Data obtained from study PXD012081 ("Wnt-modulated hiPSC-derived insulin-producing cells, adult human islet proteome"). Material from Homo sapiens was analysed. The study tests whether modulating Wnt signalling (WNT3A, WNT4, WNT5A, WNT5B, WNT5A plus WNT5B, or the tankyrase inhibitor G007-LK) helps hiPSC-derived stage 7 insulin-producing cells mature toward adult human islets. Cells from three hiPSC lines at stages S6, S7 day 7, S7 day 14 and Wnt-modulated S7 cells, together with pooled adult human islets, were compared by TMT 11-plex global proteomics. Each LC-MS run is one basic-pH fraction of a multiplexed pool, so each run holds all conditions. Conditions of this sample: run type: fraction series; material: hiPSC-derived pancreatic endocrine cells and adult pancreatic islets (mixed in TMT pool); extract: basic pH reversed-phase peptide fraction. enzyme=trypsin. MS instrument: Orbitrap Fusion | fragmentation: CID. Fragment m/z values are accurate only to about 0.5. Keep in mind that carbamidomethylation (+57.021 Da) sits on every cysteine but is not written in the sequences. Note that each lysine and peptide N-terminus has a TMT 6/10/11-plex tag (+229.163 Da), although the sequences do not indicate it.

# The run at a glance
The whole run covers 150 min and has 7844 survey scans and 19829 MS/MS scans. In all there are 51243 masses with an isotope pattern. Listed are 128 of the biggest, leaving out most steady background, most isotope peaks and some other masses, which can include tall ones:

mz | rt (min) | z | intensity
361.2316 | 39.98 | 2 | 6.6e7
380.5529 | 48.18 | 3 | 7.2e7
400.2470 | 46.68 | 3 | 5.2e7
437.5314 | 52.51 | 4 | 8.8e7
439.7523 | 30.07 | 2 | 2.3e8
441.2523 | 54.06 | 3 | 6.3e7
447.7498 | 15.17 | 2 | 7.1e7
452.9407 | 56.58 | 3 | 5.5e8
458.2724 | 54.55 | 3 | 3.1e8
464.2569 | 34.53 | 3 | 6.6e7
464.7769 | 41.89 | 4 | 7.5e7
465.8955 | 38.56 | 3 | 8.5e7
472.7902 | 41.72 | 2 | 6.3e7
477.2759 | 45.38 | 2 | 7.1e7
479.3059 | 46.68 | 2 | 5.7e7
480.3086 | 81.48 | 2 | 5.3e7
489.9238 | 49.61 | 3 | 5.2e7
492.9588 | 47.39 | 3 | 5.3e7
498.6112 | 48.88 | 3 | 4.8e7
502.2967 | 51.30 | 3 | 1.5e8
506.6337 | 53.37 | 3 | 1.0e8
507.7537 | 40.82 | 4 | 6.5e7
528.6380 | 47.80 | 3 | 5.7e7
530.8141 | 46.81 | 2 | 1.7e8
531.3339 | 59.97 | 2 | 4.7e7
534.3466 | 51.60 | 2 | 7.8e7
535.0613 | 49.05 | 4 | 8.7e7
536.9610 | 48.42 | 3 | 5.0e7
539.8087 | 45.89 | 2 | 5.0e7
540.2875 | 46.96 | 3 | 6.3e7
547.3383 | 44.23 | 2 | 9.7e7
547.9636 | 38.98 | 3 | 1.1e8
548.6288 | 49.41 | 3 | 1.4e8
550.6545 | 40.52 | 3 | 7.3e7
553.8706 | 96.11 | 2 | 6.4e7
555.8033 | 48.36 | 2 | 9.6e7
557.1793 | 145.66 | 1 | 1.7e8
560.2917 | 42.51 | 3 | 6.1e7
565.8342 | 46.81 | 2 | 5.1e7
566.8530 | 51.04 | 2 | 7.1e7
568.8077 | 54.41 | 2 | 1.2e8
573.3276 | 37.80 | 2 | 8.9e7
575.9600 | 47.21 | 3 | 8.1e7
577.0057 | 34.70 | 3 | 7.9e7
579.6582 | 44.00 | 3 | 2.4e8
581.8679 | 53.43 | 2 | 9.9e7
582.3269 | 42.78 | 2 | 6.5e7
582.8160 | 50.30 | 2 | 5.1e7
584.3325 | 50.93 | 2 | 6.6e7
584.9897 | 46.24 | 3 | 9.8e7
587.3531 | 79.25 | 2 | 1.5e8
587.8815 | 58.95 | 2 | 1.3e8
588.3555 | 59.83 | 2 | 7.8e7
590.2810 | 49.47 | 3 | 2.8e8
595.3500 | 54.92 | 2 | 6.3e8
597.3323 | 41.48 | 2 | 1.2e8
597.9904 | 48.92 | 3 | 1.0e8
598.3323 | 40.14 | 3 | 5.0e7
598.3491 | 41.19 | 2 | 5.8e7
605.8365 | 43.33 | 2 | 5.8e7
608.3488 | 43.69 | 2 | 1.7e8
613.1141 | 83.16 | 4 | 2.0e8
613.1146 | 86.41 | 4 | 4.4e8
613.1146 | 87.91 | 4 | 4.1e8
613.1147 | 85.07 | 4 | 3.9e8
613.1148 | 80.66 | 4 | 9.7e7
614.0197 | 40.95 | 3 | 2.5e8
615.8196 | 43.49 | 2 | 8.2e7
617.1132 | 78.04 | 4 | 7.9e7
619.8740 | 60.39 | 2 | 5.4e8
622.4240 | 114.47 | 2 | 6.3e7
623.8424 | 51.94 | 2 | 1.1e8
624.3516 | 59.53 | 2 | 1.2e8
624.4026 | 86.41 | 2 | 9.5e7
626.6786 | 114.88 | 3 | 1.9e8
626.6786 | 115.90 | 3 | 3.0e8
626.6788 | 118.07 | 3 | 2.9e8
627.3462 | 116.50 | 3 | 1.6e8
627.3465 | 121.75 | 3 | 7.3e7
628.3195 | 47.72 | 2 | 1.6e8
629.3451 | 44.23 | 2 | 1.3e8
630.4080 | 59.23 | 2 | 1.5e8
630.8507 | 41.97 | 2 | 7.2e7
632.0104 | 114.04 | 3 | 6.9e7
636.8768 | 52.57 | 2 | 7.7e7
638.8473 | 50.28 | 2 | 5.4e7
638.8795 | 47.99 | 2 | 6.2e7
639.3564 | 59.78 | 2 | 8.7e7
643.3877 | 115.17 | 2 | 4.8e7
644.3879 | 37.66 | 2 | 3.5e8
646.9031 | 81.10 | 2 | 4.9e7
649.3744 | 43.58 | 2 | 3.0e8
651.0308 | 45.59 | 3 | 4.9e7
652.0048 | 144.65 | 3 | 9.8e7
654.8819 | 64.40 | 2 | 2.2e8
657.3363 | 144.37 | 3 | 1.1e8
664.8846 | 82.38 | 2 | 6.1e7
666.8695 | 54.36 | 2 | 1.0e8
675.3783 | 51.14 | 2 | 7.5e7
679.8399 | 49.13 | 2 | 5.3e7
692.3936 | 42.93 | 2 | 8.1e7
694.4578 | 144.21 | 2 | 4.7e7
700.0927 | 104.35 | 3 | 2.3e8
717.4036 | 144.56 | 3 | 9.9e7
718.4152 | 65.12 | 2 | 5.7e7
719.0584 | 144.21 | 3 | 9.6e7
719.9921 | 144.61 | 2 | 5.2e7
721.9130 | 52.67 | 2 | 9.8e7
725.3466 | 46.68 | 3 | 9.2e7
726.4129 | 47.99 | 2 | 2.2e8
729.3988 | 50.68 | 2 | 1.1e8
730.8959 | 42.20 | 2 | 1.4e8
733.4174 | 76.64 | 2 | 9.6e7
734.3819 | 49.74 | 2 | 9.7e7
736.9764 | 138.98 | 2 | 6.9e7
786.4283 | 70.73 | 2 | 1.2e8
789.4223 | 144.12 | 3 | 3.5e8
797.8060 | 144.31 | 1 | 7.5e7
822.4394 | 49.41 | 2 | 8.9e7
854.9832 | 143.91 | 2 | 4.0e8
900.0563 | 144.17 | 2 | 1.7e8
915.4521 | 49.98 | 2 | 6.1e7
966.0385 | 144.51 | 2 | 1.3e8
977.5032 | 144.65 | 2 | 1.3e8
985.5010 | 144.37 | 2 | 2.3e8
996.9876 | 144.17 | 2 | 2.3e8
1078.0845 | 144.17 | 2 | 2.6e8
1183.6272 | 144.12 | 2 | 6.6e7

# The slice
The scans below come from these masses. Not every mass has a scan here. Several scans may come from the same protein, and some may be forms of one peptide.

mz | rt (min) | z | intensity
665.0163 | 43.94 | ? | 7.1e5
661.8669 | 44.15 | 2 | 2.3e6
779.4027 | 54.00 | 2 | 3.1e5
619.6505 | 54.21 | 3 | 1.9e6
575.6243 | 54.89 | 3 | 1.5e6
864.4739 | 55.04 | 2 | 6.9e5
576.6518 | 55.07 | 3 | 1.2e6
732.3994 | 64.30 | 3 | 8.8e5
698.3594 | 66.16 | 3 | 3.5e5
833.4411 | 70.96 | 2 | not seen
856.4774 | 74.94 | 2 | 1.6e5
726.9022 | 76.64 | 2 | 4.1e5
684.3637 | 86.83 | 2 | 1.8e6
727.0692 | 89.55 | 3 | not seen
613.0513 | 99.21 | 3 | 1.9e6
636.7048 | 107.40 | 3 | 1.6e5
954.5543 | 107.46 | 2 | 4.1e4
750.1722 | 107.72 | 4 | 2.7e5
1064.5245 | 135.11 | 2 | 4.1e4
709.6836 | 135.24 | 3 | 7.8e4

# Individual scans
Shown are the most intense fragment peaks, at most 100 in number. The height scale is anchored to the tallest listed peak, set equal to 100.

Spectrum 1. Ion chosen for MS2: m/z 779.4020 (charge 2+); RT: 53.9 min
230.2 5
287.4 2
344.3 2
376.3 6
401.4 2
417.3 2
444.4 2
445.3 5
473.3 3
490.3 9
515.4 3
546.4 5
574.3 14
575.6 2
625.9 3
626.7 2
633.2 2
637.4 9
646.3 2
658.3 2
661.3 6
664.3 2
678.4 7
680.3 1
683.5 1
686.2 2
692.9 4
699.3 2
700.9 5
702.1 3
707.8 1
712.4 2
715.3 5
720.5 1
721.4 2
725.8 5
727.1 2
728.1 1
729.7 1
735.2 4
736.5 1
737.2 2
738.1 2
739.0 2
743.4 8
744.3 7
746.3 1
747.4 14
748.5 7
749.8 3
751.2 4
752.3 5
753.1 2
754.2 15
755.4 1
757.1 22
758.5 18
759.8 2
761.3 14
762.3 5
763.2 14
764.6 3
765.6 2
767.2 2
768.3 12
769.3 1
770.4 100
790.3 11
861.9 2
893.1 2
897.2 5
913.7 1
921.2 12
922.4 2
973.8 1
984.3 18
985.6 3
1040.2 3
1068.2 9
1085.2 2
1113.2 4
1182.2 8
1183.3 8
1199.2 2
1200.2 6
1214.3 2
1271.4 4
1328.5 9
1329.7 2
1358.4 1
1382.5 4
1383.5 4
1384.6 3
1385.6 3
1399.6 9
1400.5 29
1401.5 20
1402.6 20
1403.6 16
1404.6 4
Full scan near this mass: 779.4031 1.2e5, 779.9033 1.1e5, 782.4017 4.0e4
What each peak is: 376.3 y1; 445.3 b3; 473.3 y2-NH3; 490.3 y2; 574.3 b4; 637.4 y3; 661.3 b5; 751.2 y4-NH3; 768.3 y4; 769.3 y4 iso1; 770.4 precursor-H2O 2+; 790.3 b6; 897.2 y5; 921.2 b7; 922.4 b7 iso1; 984.3 y6; 1068.2 b8; 1182.2 b9; 1271.4 y9
Likeliest peptide: GGTESEMFNK (near certain)

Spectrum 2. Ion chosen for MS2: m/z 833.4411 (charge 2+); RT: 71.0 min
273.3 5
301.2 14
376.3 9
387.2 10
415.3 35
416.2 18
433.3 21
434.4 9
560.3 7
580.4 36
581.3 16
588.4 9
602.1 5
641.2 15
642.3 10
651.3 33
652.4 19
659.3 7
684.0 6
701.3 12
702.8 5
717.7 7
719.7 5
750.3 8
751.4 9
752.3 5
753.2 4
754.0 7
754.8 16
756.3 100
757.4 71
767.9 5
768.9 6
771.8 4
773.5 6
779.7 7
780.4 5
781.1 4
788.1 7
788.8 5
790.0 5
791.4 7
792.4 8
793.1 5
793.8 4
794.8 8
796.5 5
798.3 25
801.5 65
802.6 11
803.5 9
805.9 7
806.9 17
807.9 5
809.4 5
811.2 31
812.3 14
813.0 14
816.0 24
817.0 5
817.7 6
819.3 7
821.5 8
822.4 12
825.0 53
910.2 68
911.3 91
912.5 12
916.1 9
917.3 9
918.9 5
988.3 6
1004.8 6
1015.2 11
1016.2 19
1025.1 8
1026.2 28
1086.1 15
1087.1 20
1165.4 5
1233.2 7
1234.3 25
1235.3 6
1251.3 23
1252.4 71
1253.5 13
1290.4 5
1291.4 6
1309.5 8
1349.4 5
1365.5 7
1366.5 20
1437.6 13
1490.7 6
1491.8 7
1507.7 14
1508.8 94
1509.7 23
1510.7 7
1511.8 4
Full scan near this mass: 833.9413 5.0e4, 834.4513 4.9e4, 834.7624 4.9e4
What each peak is: 273.3 a1; 301.2 b1; 376.3 y1; 387.2 a2; 415.3 b2; 433.3 y2; 580.4 y3; 581.3 y3 iso1; 641.2 b4; 651.3 y4; 750.3 y5; 756.3 b5; 910.2 y6; 916.1 b6; 1015.2 b7; 1251.3 y9; 1290.4 b10; 1365.5 y10
Likeliest peptide: ANPEDCVAFGK (near certain)

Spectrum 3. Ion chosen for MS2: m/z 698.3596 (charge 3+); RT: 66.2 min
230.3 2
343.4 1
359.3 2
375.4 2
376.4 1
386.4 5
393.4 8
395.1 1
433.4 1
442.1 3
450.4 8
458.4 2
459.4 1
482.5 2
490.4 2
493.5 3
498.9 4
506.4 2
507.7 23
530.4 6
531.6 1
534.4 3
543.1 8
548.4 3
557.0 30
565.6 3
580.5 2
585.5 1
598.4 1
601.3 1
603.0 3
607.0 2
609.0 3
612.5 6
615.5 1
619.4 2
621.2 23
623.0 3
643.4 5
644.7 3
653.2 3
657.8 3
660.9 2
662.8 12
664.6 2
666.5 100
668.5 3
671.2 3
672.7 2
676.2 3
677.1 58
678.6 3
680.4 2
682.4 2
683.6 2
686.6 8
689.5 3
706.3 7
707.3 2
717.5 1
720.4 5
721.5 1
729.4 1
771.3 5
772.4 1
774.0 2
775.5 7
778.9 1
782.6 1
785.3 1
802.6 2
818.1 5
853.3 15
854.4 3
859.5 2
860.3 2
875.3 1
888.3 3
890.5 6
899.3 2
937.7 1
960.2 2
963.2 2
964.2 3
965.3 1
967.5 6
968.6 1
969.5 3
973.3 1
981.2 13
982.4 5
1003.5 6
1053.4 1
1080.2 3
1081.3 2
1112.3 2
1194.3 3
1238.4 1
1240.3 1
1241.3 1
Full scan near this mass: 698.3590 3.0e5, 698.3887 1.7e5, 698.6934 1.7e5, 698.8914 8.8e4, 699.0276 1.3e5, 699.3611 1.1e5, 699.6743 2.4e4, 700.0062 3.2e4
What each peak is: 393.4 b1; 490.4 y4; 507.7 b6 2+; 530.4 b2; 557.0 b7 2+; 619.4 y5; 621.2 b8 2+; 643.4 b3; 706.3 y6; 707.3 y6 iso1; 771.3 b4; 772.4 b4 iso1; 853.3 y7; 854.4 y7 iso1; 981.2 y8; 982.4 y8 iso1
Likeliest peptide: YHLQQNVQFSEDTVR (near certain)

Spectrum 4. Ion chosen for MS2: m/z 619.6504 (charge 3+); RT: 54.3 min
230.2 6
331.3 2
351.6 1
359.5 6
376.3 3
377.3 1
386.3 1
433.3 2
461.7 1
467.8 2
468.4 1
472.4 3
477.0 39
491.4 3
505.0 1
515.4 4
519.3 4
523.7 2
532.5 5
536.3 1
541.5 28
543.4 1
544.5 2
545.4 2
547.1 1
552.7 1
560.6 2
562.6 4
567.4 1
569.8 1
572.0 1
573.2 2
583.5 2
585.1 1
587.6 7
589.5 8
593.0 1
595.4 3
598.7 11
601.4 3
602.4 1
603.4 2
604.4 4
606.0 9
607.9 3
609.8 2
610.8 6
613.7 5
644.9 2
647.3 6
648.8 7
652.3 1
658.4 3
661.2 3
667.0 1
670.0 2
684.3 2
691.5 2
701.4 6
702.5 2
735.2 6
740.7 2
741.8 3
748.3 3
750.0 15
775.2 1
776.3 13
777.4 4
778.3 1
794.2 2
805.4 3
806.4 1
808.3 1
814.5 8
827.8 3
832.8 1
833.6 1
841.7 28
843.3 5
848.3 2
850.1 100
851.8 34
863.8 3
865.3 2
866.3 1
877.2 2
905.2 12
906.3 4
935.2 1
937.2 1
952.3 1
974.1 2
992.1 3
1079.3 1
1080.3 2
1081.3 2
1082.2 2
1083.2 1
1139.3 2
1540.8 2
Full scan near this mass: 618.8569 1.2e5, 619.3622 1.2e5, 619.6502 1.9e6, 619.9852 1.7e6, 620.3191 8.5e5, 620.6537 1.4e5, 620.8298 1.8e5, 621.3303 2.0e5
What each peak is: 331.3 a1; 433.3 y4 2+; 477.0 y5 2+; 519.3 b2; 541.5 y6 2+; 606.0 y7 2+; 613.7 precursor-H2O 3+; 647.3 b3; 701.4 y3-NH3; 702.5 y3-NH3 iso1; 748.3 a4; 750.0 y9 2+; 776.3 b4; 777.4 b4 iso1; 841.7 b9 2+; 905.2 b5; 906.3 b5 iso1
Likeliest peptide: ECQEESFWKR (near certain)

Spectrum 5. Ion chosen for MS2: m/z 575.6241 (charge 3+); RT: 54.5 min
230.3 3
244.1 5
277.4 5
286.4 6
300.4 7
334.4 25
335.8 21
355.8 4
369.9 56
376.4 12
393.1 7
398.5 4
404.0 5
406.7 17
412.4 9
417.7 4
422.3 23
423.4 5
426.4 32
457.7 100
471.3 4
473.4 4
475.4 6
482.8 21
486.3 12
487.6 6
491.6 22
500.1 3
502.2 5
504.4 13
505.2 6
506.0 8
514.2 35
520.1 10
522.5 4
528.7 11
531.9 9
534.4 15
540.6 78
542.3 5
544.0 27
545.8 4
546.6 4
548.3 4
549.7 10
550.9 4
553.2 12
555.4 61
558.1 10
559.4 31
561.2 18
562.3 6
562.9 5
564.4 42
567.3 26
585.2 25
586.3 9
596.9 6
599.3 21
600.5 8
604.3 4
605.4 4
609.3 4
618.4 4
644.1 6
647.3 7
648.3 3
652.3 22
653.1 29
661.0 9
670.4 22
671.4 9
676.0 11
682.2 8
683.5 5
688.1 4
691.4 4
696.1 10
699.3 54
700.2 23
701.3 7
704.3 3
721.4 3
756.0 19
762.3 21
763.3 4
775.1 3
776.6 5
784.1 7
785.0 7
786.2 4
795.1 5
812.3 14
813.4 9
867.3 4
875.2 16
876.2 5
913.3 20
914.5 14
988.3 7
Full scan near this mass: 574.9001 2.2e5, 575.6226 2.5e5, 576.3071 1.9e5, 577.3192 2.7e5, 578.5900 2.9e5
What each peak is: 406.7 y6 2+; 457.7 b6 2+; 471.3 y7 2+; 486.3 b2; 514.2 b7 2+; 528.7 y8 2+; 585.2 y4; 586.3 y4 iso1; 599.3 b3; 600.5 b3 iso1; 652.3 b9 2+ or b4-H2O; 670.4 b4; 671.4 b4 iso1; 682.2 y5-NH3; 696.1 b10 2+; 699.3 y5; 700.2 y5 iso1; 812.3 y6; 813.4 y6 iso1
Likeliest peptide: QQIANELNYSCR (near certain)

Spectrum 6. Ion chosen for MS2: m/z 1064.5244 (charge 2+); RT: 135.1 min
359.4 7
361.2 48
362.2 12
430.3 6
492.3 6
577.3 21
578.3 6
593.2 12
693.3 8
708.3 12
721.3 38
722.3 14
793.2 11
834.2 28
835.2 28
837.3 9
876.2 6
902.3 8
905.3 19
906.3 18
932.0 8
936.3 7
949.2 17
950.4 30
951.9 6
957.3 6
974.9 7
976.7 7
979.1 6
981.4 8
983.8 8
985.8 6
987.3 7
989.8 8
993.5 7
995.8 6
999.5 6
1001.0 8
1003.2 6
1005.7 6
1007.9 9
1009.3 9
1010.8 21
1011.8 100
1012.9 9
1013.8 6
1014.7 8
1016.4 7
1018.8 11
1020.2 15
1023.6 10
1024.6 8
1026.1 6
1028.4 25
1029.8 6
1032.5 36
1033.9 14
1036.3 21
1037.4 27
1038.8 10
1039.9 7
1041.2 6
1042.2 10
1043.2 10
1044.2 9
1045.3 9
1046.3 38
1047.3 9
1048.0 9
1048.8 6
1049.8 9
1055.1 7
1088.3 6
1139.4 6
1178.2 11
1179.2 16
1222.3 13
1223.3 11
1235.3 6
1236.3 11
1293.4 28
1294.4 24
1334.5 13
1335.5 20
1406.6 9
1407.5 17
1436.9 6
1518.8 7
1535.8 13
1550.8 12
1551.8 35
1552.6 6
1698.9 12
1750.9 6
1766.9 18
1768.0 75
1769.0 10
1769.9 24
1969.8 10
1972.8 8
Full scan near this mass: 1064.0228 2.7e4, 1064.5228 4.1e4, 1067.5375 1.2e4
What each peak is: 361.2 y2; 362.2 y2 iso1; 430.3 b2; 577.3 y4; 578.3 y4 iso1; 593.2 b3; 693.3 a4; 721.3 b4; 722.3 b4 iso1; 793.2 y6; 834.2 b5; 905.3 b6; 949.2 y8; 1037.4 a7; 1045.3 y9-NH3; 1055.1 precursor-H2O 2+; 1222.3 y10; 1223.3 y10 iso1; 1235.3 b9; 1293.4 y11; 1294.4 y11 iso1; 1334.5 b10; 1406.6 y12; 1550.8 b12; 1750.9 y15-H2O; 1766.9 b14
Likeliest peptide: EAYQIACLGVTDTDWR selected as M+1 (very likely); EAYQ(deam)IACLGVTDTDWR (long shot)
Deamidation and a 13C precursor both add about 1 Da.

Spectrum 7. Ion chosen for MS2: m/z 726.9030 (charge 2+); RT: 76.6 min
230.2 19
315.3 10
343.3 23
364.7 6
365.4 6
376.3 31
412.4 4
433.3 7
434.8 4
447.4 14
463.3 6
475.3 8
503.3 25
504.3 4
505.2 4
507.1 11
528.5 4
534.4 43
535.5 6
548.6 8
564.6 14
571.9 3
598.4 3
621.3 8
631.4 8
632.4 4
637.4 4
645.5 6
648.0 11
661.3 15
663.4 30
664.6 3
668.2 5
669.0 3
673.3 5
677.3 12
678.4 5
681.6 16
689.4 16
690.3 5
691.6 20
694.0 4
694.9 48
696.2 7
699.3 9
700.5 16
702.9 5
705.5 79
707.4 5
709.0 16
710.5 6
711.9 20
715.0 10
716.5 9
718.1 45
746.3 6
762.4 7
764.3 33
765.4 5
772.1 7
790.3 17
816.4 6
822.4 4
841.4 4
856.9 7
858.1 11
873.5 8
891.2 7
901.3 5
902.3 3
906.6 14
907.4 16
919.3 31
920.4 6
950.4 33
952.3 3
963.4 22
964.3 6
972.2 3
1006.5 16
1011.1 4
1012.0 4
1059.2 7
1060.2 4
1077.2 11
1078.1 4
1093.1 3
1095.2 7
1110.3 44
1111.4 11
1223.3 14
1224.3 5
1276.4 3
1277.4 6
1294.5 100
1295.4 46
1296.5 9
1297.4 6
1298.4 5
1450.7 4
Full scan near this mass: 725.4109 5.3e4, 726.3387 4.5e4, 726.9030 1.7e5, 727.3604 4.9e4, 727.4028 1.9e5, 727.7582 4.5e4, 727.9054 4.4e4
What each peak is: 315.3 a1; 343.3 b1; 376.3 y1; 447.4 y2; 475.3 a2; 503.3 b2; 504.3 b2 iso1; 534.4 y3; 535.5 y3 iso1; 661.3 a3; 663.4 y4; 689.4 b3; 690.3 b3 iso1; 718.1 precursor-H2O 2+; 746.3 y5-H2O; 762.4 a4; 764.3 y5; 765.4 y5 iso1; 790.3 b4; 901.3 b5-H2O; 902.3 b5-H2O iso1; 919.3 b5; 920.4 b5 iso1; 950.4 y6; 1006.5 b6; 1110.3 y7; 1111.4 y7 iso1
Likeliest peptide: LCWTESAK (near certain)

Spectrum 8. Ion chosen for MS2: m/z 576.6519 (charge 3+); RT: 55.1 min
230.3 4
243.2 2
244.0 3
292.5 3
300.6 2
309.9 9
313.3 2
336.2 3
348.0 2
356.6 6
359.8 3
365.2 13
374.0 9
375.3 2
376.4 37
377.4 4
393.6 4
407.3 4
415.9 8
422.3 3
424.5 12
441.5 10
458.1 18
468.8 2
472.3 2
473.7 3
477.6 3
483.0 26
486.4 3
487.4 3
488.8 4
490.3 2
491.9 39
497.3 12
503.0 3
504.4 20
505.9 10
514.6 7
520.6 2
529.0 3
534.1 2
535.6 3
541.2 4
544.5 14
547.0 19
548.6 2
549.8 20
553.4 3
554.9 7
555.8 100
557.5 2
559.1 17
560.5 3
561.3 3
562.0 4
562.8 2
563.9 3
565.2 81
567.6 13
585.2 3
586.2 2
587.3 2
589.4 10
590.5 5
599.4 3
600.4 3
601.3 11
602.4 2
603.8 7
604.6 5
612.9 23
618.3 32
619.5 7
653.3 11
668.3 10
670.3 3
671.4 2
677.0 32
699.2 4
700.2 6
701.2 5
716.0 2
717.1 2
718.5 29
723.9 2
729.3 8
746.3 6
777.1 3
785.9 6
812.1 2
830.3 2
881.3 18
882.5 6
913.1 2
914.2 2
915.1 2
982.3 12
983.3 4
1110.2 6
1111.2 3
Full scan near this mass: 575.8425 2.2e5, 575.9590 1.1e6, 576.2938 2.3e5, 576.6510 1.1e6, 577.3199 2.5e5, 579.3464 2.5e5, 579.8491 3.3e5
What each peak is: 309.9 y3 2+; 374.0 y4 2+; 376.4 y1; 424.5 y5 2+; 441.5 b5 2+; 483.0 b6-H2O 2+; 490.3 b2; 491.9 b6 2+; 504.4 y2; 505.9 y6 2+; 547.0 b7-H2O 2+; 555.8 b7 2+; 589.4 b3; 590.5 b3 iso1; 600.4 y3-H2O; 601.3 y3-NH3; 602.4 y3-NH3 iso1; 612.9 b8 2+; 618.3 y3; 619.5 y3 iso1; 718.5 b4; 729.3 y4-NH3; 746.3 y4; 881.3 b5; 882.5 b5 iso1
Likeliest peptide: M(ox)LVEYTQNQK (near certain)

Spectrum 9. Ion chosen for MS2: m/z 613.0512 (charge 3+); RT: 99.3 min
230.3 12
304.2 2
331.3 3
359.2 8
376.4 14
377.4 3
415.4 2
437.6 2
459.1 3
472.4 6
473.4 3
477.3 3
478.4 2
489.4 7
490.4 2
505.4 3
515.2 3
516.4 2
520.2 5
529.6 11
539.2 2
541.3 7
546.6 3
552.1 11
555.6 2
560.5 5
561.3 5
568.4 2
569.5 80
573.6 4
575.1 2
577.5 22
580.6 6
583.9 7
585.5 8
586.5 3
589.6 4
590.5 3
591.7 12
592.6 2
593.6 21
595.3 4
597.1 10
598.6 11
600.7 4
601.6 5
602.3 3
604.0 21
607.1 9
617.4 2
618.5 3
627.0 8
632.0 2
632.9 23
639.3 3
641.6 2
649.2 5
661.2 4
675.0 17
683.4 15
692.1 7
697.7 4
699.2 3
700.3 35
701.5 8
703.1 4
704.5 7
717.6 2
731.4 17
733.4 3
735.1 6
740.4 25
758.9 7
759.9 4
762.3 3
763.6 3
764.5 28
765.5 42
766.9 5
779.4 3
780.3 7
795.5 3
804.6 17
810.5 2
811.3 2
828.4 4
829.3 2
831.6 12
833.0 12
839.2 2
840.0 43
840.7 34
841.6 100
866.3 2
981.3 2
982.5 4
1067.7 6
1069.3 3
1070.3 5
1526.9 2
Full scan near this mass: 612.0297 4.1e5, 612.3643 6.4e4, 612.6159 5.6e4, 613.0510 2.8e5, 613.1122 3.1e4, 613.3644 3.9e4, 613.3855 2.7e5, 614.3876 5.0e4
What each peak is: 331.3 a1; 376.4 y1; 377.4 y1 iso1; 489.4 y2; 490.4 y2 iso1; 529.6 b5 2+; 569.5 y5 2+; 585.5 b3; 586.5 b3 iso1; 607.1 precursor-H2O 3+; 617.4 y3; 627.0 y6 2+; 675.0 b7 2+; 683.4 y7 2+; 700.3 b4; 701.5 b4 iso1; 740.4 y8 2+
Likeliest peptide: ELIDKYQLK (near certain)

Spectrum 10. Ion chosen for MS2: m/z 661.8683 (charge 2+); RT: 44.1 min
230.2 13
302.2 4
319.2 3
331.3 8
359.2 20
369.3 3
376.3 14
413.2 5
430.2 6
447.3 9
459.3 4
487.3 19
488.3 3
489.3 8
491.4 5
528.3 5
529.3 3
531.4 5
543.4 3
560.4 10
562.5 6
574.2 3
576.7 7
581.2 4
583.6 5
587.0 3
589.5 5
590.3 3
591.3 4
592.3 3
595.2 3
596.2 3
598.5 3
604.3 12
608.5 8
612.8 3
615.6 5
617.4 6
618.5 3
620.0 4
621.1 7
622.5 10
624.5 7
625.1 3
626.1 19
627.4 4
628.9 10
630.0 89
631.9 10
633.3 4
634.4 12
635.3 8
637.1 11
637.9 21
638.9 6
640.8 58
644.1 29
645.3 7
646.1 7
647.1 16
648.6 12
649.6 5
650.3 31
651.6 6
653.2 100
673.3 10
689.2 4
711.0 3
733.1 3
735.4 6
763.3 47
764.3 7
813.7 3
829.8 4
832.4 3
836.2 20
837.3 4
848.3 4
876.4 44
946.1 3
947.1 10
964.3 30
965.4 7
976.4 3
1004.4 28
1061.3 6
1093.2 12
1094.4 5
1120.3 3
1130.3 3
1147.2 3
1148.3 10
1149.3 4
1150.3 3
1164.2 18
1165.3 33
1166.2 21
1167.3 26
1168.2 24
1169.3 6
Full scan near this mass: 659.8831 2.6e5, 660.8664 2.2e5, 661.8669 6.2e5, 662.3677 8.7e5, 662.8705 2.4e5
What each peak is: 319.2 y3; 331.3 a1; 359.2 b1; 430.2 y4-NH3; 447.3 y4; 459.3 a2; 487.3 b2; 488.3 b2 iso1; 560.4 y5; 622.5 a3; 633.3 b3-NH3; 650.3 b3; 653.2 precursor-H2O 2+; 673.3 y6; 763.3 b4; 764.3 b4 iso1; 836.2 y7; 837.3 y7 iso1; 876.4 b5; 964.3 y8; 965.4 y8 iso1; 1004.4 b6; 1148.3 b8; 1149.3 b8 iso1
Likeliest peptide: EQYLIQGSR (near certain)

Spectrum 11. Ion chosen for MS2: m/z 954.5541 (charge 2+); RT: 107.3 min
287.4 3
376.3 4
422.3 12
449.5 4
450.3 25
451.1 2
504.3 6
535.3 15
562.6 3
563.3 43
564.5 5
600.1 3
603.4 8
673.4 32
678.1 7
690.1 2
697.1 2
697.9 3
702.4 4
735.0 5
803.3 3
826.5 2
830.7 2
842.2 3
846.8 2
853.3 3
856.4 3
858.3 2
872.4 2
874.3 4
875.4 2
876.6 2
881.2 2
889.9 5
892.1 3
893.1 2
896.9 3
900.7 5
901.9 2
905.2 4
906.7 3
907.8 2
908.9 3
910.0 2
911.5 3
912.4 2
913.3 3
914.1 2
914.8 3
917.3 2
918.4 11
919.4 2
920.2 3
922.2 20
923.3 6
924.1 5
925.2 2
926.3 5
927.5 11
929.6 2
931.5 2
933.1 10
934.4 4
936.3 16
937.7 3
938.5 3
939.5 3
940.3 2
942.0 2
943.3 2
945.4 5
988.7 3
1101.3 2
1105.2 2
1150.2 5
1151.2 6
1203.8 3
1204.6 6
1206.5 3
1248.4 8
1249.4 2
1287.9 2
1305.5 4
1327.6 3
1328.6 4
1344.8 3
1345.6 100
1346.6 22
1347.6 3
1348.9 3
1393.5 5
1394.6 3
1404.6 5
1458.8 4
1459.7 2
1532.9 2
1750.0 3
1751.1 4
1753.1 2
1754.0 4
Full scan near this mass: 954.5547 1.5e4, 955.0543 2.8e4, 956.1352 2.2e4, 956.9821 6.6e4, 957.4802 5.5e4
What each peak is: 376.3 y1; 422.3 a2; 450.3 b2; 451.1 b2 iso1; 504.3 y2; 535.3 a3; 563.3 b3; 564.5 b3 iso1; 603.4 y3; 673.4 y10 2+; 702.4 y4; 1345.6 y10; 1346.6 y10 iso1; 1404.6 b11; 1458.8 y11; 1459.7 y11 iso1; 1532.9 b12
Likeliest peptide: GYIPPYNATVVQK (near certain)

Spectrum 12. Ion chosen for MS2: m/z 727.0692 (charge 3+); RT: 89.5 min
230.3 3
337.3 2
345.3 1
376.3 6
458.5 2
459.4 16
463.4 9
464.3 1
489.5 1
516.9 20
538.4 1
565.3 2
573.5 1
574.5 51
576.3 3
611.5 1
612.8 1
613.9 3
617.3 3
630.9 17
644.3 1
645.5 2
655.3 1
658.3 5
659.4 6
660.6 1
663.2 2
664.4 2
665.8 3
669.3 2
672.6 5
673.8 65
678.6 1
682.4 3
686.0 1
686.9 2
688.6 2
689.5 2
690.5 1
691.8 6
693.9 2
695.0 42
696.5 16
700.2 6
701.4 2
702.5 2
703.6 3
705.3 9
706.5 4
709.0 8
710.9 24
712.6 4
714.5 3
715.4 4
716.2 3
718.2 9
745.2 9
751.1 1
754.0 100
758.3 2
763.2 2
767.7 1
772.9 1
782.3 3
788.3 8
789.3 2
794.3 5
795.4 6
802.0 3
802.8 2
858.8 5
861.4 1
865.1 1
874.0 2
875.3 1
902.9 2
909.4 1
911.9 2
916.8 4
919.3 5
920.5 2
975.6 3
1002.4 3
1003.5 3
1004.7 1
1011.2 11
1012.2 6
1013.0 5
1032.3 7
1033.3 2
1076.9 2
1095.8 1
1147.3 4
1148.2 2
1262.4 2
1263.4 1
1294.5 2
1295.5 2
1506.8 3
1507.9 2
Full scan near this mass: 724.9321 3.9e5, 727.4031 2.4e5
What each peak is: 376.3 y1; 459.4 b4 2+; 463.4 y2; 464.3 y2 iso1; 516.9 y7 2+ or b5 2+; 574.5 y8 2+ or b6 2+; 576.3 y3; 630.9 b7 2+; 673.8 y4; 696.5 b8 2+; 745.2 b9-H2O 2+ or b9-NH3 2+; 754.0 b9 2+; 788.3 y5; 789.3 y5 iso1; 858.8 b11 2+; 1506.8 b9; 1507.9 b9 iso1
Likeliest peptide: TKNDDDIMDPISK (near certain)

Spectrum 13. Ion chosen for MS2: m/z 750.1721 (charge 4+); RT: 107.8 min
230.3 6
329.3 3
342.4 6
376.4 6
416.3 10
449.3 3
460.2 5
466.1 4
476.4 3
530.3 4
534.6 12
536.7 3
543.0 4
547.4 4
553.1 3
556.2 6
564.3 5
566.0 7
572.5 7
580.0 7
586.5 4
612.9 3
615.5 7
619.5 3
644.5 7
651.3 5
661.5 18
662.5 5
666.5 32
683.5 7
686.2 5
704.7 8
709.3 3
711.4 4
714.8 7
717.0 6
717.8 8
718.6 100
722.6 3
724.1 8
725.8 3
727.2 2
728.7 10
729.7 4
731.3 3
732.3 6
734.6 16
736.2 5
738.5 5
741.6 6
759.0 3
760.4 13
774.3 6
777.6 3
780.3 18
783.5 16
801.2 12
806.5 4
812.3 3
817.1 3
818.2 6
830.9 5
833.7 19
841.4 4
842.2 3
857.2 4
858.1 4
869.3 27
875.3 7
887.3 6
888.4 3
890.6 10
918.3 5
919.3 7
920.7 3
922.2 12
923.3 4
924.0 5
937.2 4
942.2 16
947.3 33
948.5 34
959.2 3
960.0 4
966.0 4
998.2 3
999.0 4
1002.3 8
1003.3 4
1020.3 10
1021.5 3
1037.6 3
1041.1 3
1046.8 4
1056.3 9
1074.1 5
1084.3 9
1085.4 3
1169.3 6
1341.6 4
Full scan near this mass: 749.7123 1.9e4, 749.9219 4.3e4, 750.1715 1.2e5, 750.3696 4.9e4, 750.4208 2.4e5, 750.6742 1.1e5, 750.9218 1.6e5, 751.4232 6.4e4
What each peak is: 329.3 b1; 376.4 y1; 476.4 b2; 547.4 b3; 661.5 b4; 662.5 b4 iso1; 666.5 y12 3+ or b10 2+; 704.7 y13 3+; 833.7 y9 2+; 869.3 y10 2+ or b6-H2O; 890.6 y18 3+; 947.3 b13 2+; 1056.3 y13 2+; 1169.3 y15 2+
Likeliest peptide: VFANPEDCVAFGKGENAKK (near certain)

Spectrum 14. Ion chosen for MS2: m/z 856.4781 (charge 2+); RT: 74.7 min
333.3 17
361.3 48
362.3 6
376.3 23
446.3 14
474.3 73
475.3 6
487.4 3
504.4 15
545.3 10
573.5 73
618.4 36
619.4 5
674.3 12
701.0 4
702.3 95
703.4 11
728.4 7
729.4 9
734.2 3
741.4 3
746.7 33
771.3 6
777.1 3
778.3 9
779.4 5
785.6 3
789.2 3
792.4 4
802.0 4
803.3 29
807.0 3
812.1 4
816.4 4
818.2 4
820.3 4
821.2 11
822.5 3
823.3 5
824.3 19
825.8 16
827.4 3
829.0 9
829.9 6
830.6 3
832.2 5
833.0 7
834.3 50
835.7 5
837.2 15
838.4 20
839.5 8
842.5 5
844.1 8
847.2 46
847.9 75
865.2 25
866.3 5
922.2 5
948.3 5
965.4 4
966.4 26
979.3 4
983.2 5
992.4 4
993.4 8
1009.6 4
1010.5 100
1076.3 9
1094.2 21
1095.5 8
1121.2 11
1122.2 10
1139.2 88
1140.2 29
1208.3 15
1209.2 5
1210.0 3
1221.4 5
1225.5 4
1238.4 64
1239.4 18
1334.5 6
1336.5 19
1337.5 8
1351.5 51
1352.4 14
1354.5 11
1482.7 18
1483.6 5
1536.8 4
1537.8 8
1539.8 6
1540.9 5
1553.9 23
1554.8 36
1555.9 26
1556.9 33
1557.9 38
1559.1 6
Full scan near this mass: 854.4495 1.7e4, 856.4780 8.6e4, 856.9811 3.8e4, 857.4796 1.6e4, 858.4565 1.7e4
Compared with scan 8, the neutral mass is about 15.99 Da lighter. Shared peaks include that scan's y1, y2 and y3. Moved by the same mass: that scan's b2 to 474.3, b3 to 573.5, b4 to 702.3, b5 to 865.2.
What each peak is: 333.3 a1; 361.3 b1; 362.3 b1 iso1; 376.3 y1; 446.3 a2; 474.3 b2; 475.3 b2 iso1; 487.4 y2-NH3; 504.4 y2; 545.3 a3; 573.5 b3; 618.4 y3; 619.4 y3 iso1; 674.3 a4; 702.3 b4; 703.4 b4 iso1; 728.4 y4-H2O; 729.4 y4-NH3; 865.2 b5; 866.3 b5 iso1; 948.3 b6-H2O; 966.4 b6; 992.4 y6-H2O; 993.4 y6-NH3; 1010.5 y6; 1139.2 y7; 1140.2 y7 iso1; 1208.3 b8; 1209.2 b8 iso1; 1238.4 y8; 1239.4 y8 iso1; 1336.5 b9; 1337.5 b9 iso1; 1351.5 y9; 1352.4 y9 iso1
Likeliest peptide: MLVEYTQNQK (near certain)

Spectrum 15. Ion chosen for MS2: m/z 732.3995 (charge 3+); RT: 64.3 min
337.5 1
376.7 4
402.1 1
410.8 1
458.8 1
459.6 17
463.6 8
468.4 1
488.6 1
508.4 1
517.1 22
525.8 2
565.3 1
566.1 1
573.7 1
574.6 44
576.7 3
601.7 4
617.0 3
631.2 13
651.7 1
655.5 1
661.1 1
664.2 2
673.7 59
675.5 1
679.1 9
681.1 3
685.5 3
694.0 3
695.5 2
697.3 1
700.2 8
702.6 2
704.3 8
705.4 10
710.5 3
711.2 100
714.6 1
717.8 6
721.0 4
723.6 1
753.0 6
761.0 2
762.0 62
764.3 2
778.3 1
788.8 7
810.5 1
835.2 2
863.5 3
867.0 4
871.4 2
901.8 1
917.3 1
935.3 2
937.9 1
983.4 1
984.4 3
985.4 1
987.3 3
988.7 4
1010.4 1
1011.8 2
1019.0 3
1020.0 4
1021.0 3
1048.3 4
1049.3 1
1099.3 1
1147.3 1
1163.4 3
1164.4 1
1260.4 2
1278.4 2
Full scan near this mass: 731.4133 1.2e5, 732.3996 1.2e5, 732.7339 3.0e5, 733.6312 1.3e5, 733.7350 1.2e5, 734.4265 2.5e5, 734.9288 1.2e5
Compared with scan 12, this peptide measures about 15.99 Da heavier. The peaks in common include that scan's y1, y2, y3, y4 and y5. Shifted by that mass, divided by the ion's charge: that scan's b8 2+ to 704.3, b9 2+ to 762.0.
What each peak is: 376.7 y1; 459.6 b4 2+ or y6-H2O 2+; 463.6 y2; 517.1 b5 2+; 574.6 b6 2+; 576.7 y3; 631.2 b7 2+ or y9-H2O 2+; 673.7 y4; 704.3 b8 2+; 762.0 b9 2+; 788.8 y5
Likeliest peptide: TKNDDDIM(ox)DPISK (near certain)

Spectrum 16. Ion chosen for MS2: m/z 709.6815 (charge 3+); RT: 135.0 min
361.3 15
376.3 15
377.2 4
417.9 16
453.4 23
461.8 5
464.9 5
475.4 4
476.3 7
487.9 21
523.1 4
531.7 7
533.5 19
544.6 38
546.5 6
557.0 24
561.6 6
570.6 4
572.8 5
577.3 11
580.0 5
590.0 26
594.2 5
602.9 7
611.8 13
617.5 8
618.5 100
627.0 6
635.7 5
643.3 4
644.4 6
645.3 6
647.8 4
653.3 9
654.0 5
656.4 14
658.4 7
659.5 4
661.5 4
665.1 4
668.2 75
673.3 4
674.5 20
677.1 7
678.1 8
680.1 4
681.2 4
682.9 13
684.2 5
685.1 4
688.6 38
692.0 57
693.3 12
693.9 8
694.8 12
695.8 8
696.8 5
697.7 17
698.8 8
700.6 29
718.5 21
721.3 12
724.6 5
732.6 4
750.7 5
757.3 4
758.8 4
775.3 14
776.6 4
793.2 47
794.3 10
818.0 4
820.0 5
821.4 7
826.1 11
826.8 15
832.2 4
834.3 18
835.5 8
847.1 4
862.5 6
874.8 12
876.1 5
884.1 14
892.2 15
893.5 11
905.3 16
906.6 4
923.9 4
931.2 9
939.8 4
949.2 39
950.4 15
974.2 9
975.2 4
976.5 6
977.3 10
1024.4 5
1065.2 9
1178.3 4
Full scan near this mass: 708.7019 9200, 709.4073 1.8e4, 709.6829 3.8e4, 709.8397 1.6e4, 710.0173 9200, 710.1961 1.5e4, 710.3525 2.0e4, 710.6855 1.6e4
What each peak is: 531.7 y9 2+; 577.3 y4; 590.0 b8 2+; 611.8 y10 2+; 618.5 b9 2+; 668.2 b10 2+; 692.0 y5; 693.3 a4; 718.5 b11 2+; 721.3 b4; 793.2 y6; 794.3 y6 iso1; 826.8 b13 2+; 834.3 b5; 835.5 b5 iso1; 874.8 b14-H2O 2+; 892.2 y7; 905.3 b6; 949.2 y8; 977.3 b15 2+; 1065.2 b7
Likeliest peptide: EAYQIACLGVTDTDWR (near certain)

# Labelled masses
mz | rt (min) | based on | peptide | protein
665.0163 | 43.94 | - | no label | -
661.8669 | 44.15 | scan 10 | EQYLIQGSR | POLG
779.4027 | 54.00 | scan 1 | GGTESEMFNK | POLG
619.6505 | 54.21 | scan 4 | ECQEESFWKR | OCIAD2
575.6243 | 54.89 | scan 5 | QQIANELNYSCR | WASHC5
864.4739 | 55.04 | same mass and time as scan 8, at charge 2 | M(ox)LVEYTQNQK | RPRD1B
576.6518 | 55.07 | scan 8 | M(ox)LVEYTQNQK | RPRD1B
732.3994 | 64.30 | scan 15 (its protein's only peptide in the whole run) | TKNDDDIM(ox)DPISK | PPP4R3A (rests on one peptide)
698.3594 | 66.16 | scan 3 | YHLQQNVQFSEDTVR | STK32C
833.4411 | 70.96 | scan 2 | ANPEDCVAFGK | MGST1
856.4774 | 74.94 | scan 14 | MLVEYTQNQK | RPRD1B
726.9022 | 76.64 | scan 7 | LCWTESAK | MAOB
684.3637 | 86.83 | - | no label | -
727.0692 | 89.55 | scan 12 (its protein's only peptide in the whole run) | TKNDDDIMDPISK | PPP4R3A (rests on one peptide)
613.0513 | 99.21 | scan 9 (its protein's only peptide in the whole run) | ELIDKYQLK | DSC2 (rests on one peptide)
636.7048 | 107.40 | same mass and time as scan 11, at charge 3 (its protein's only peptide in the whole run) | GYIPPYNATVVQK | QRSL1 (rests on one peptide)
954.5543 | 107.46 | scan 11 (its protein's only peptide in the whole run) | GYIPPYNATVVQK | QRSL1 (rests on one peptide)
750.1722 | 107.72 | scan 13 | VFANPEDCVAFGKGENAKK | MGST1
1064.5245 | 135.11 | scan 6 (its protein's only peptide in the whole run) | EAYQIACLGVTDTDWR selected as M+1 | IFT122 (rests on one peptide)
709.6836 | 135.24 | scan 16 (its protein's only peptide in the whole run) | EAYQIACLGVTDTDWR | IFT122 (rests on one peptide)

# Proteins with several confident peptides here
- Scans 1 and 10: 2 peptides of DNA polymerase subunit gamma-1 (POLG, P54098). These scans cover residues 280-288 and 1051-1060 of its 1239 residues.
- Scans 2 and 13: 2 peptides of Microsomal glutathione S-transferase 1 (MGST1, P10620). These scans cover residues 43-61 of its 155 residues.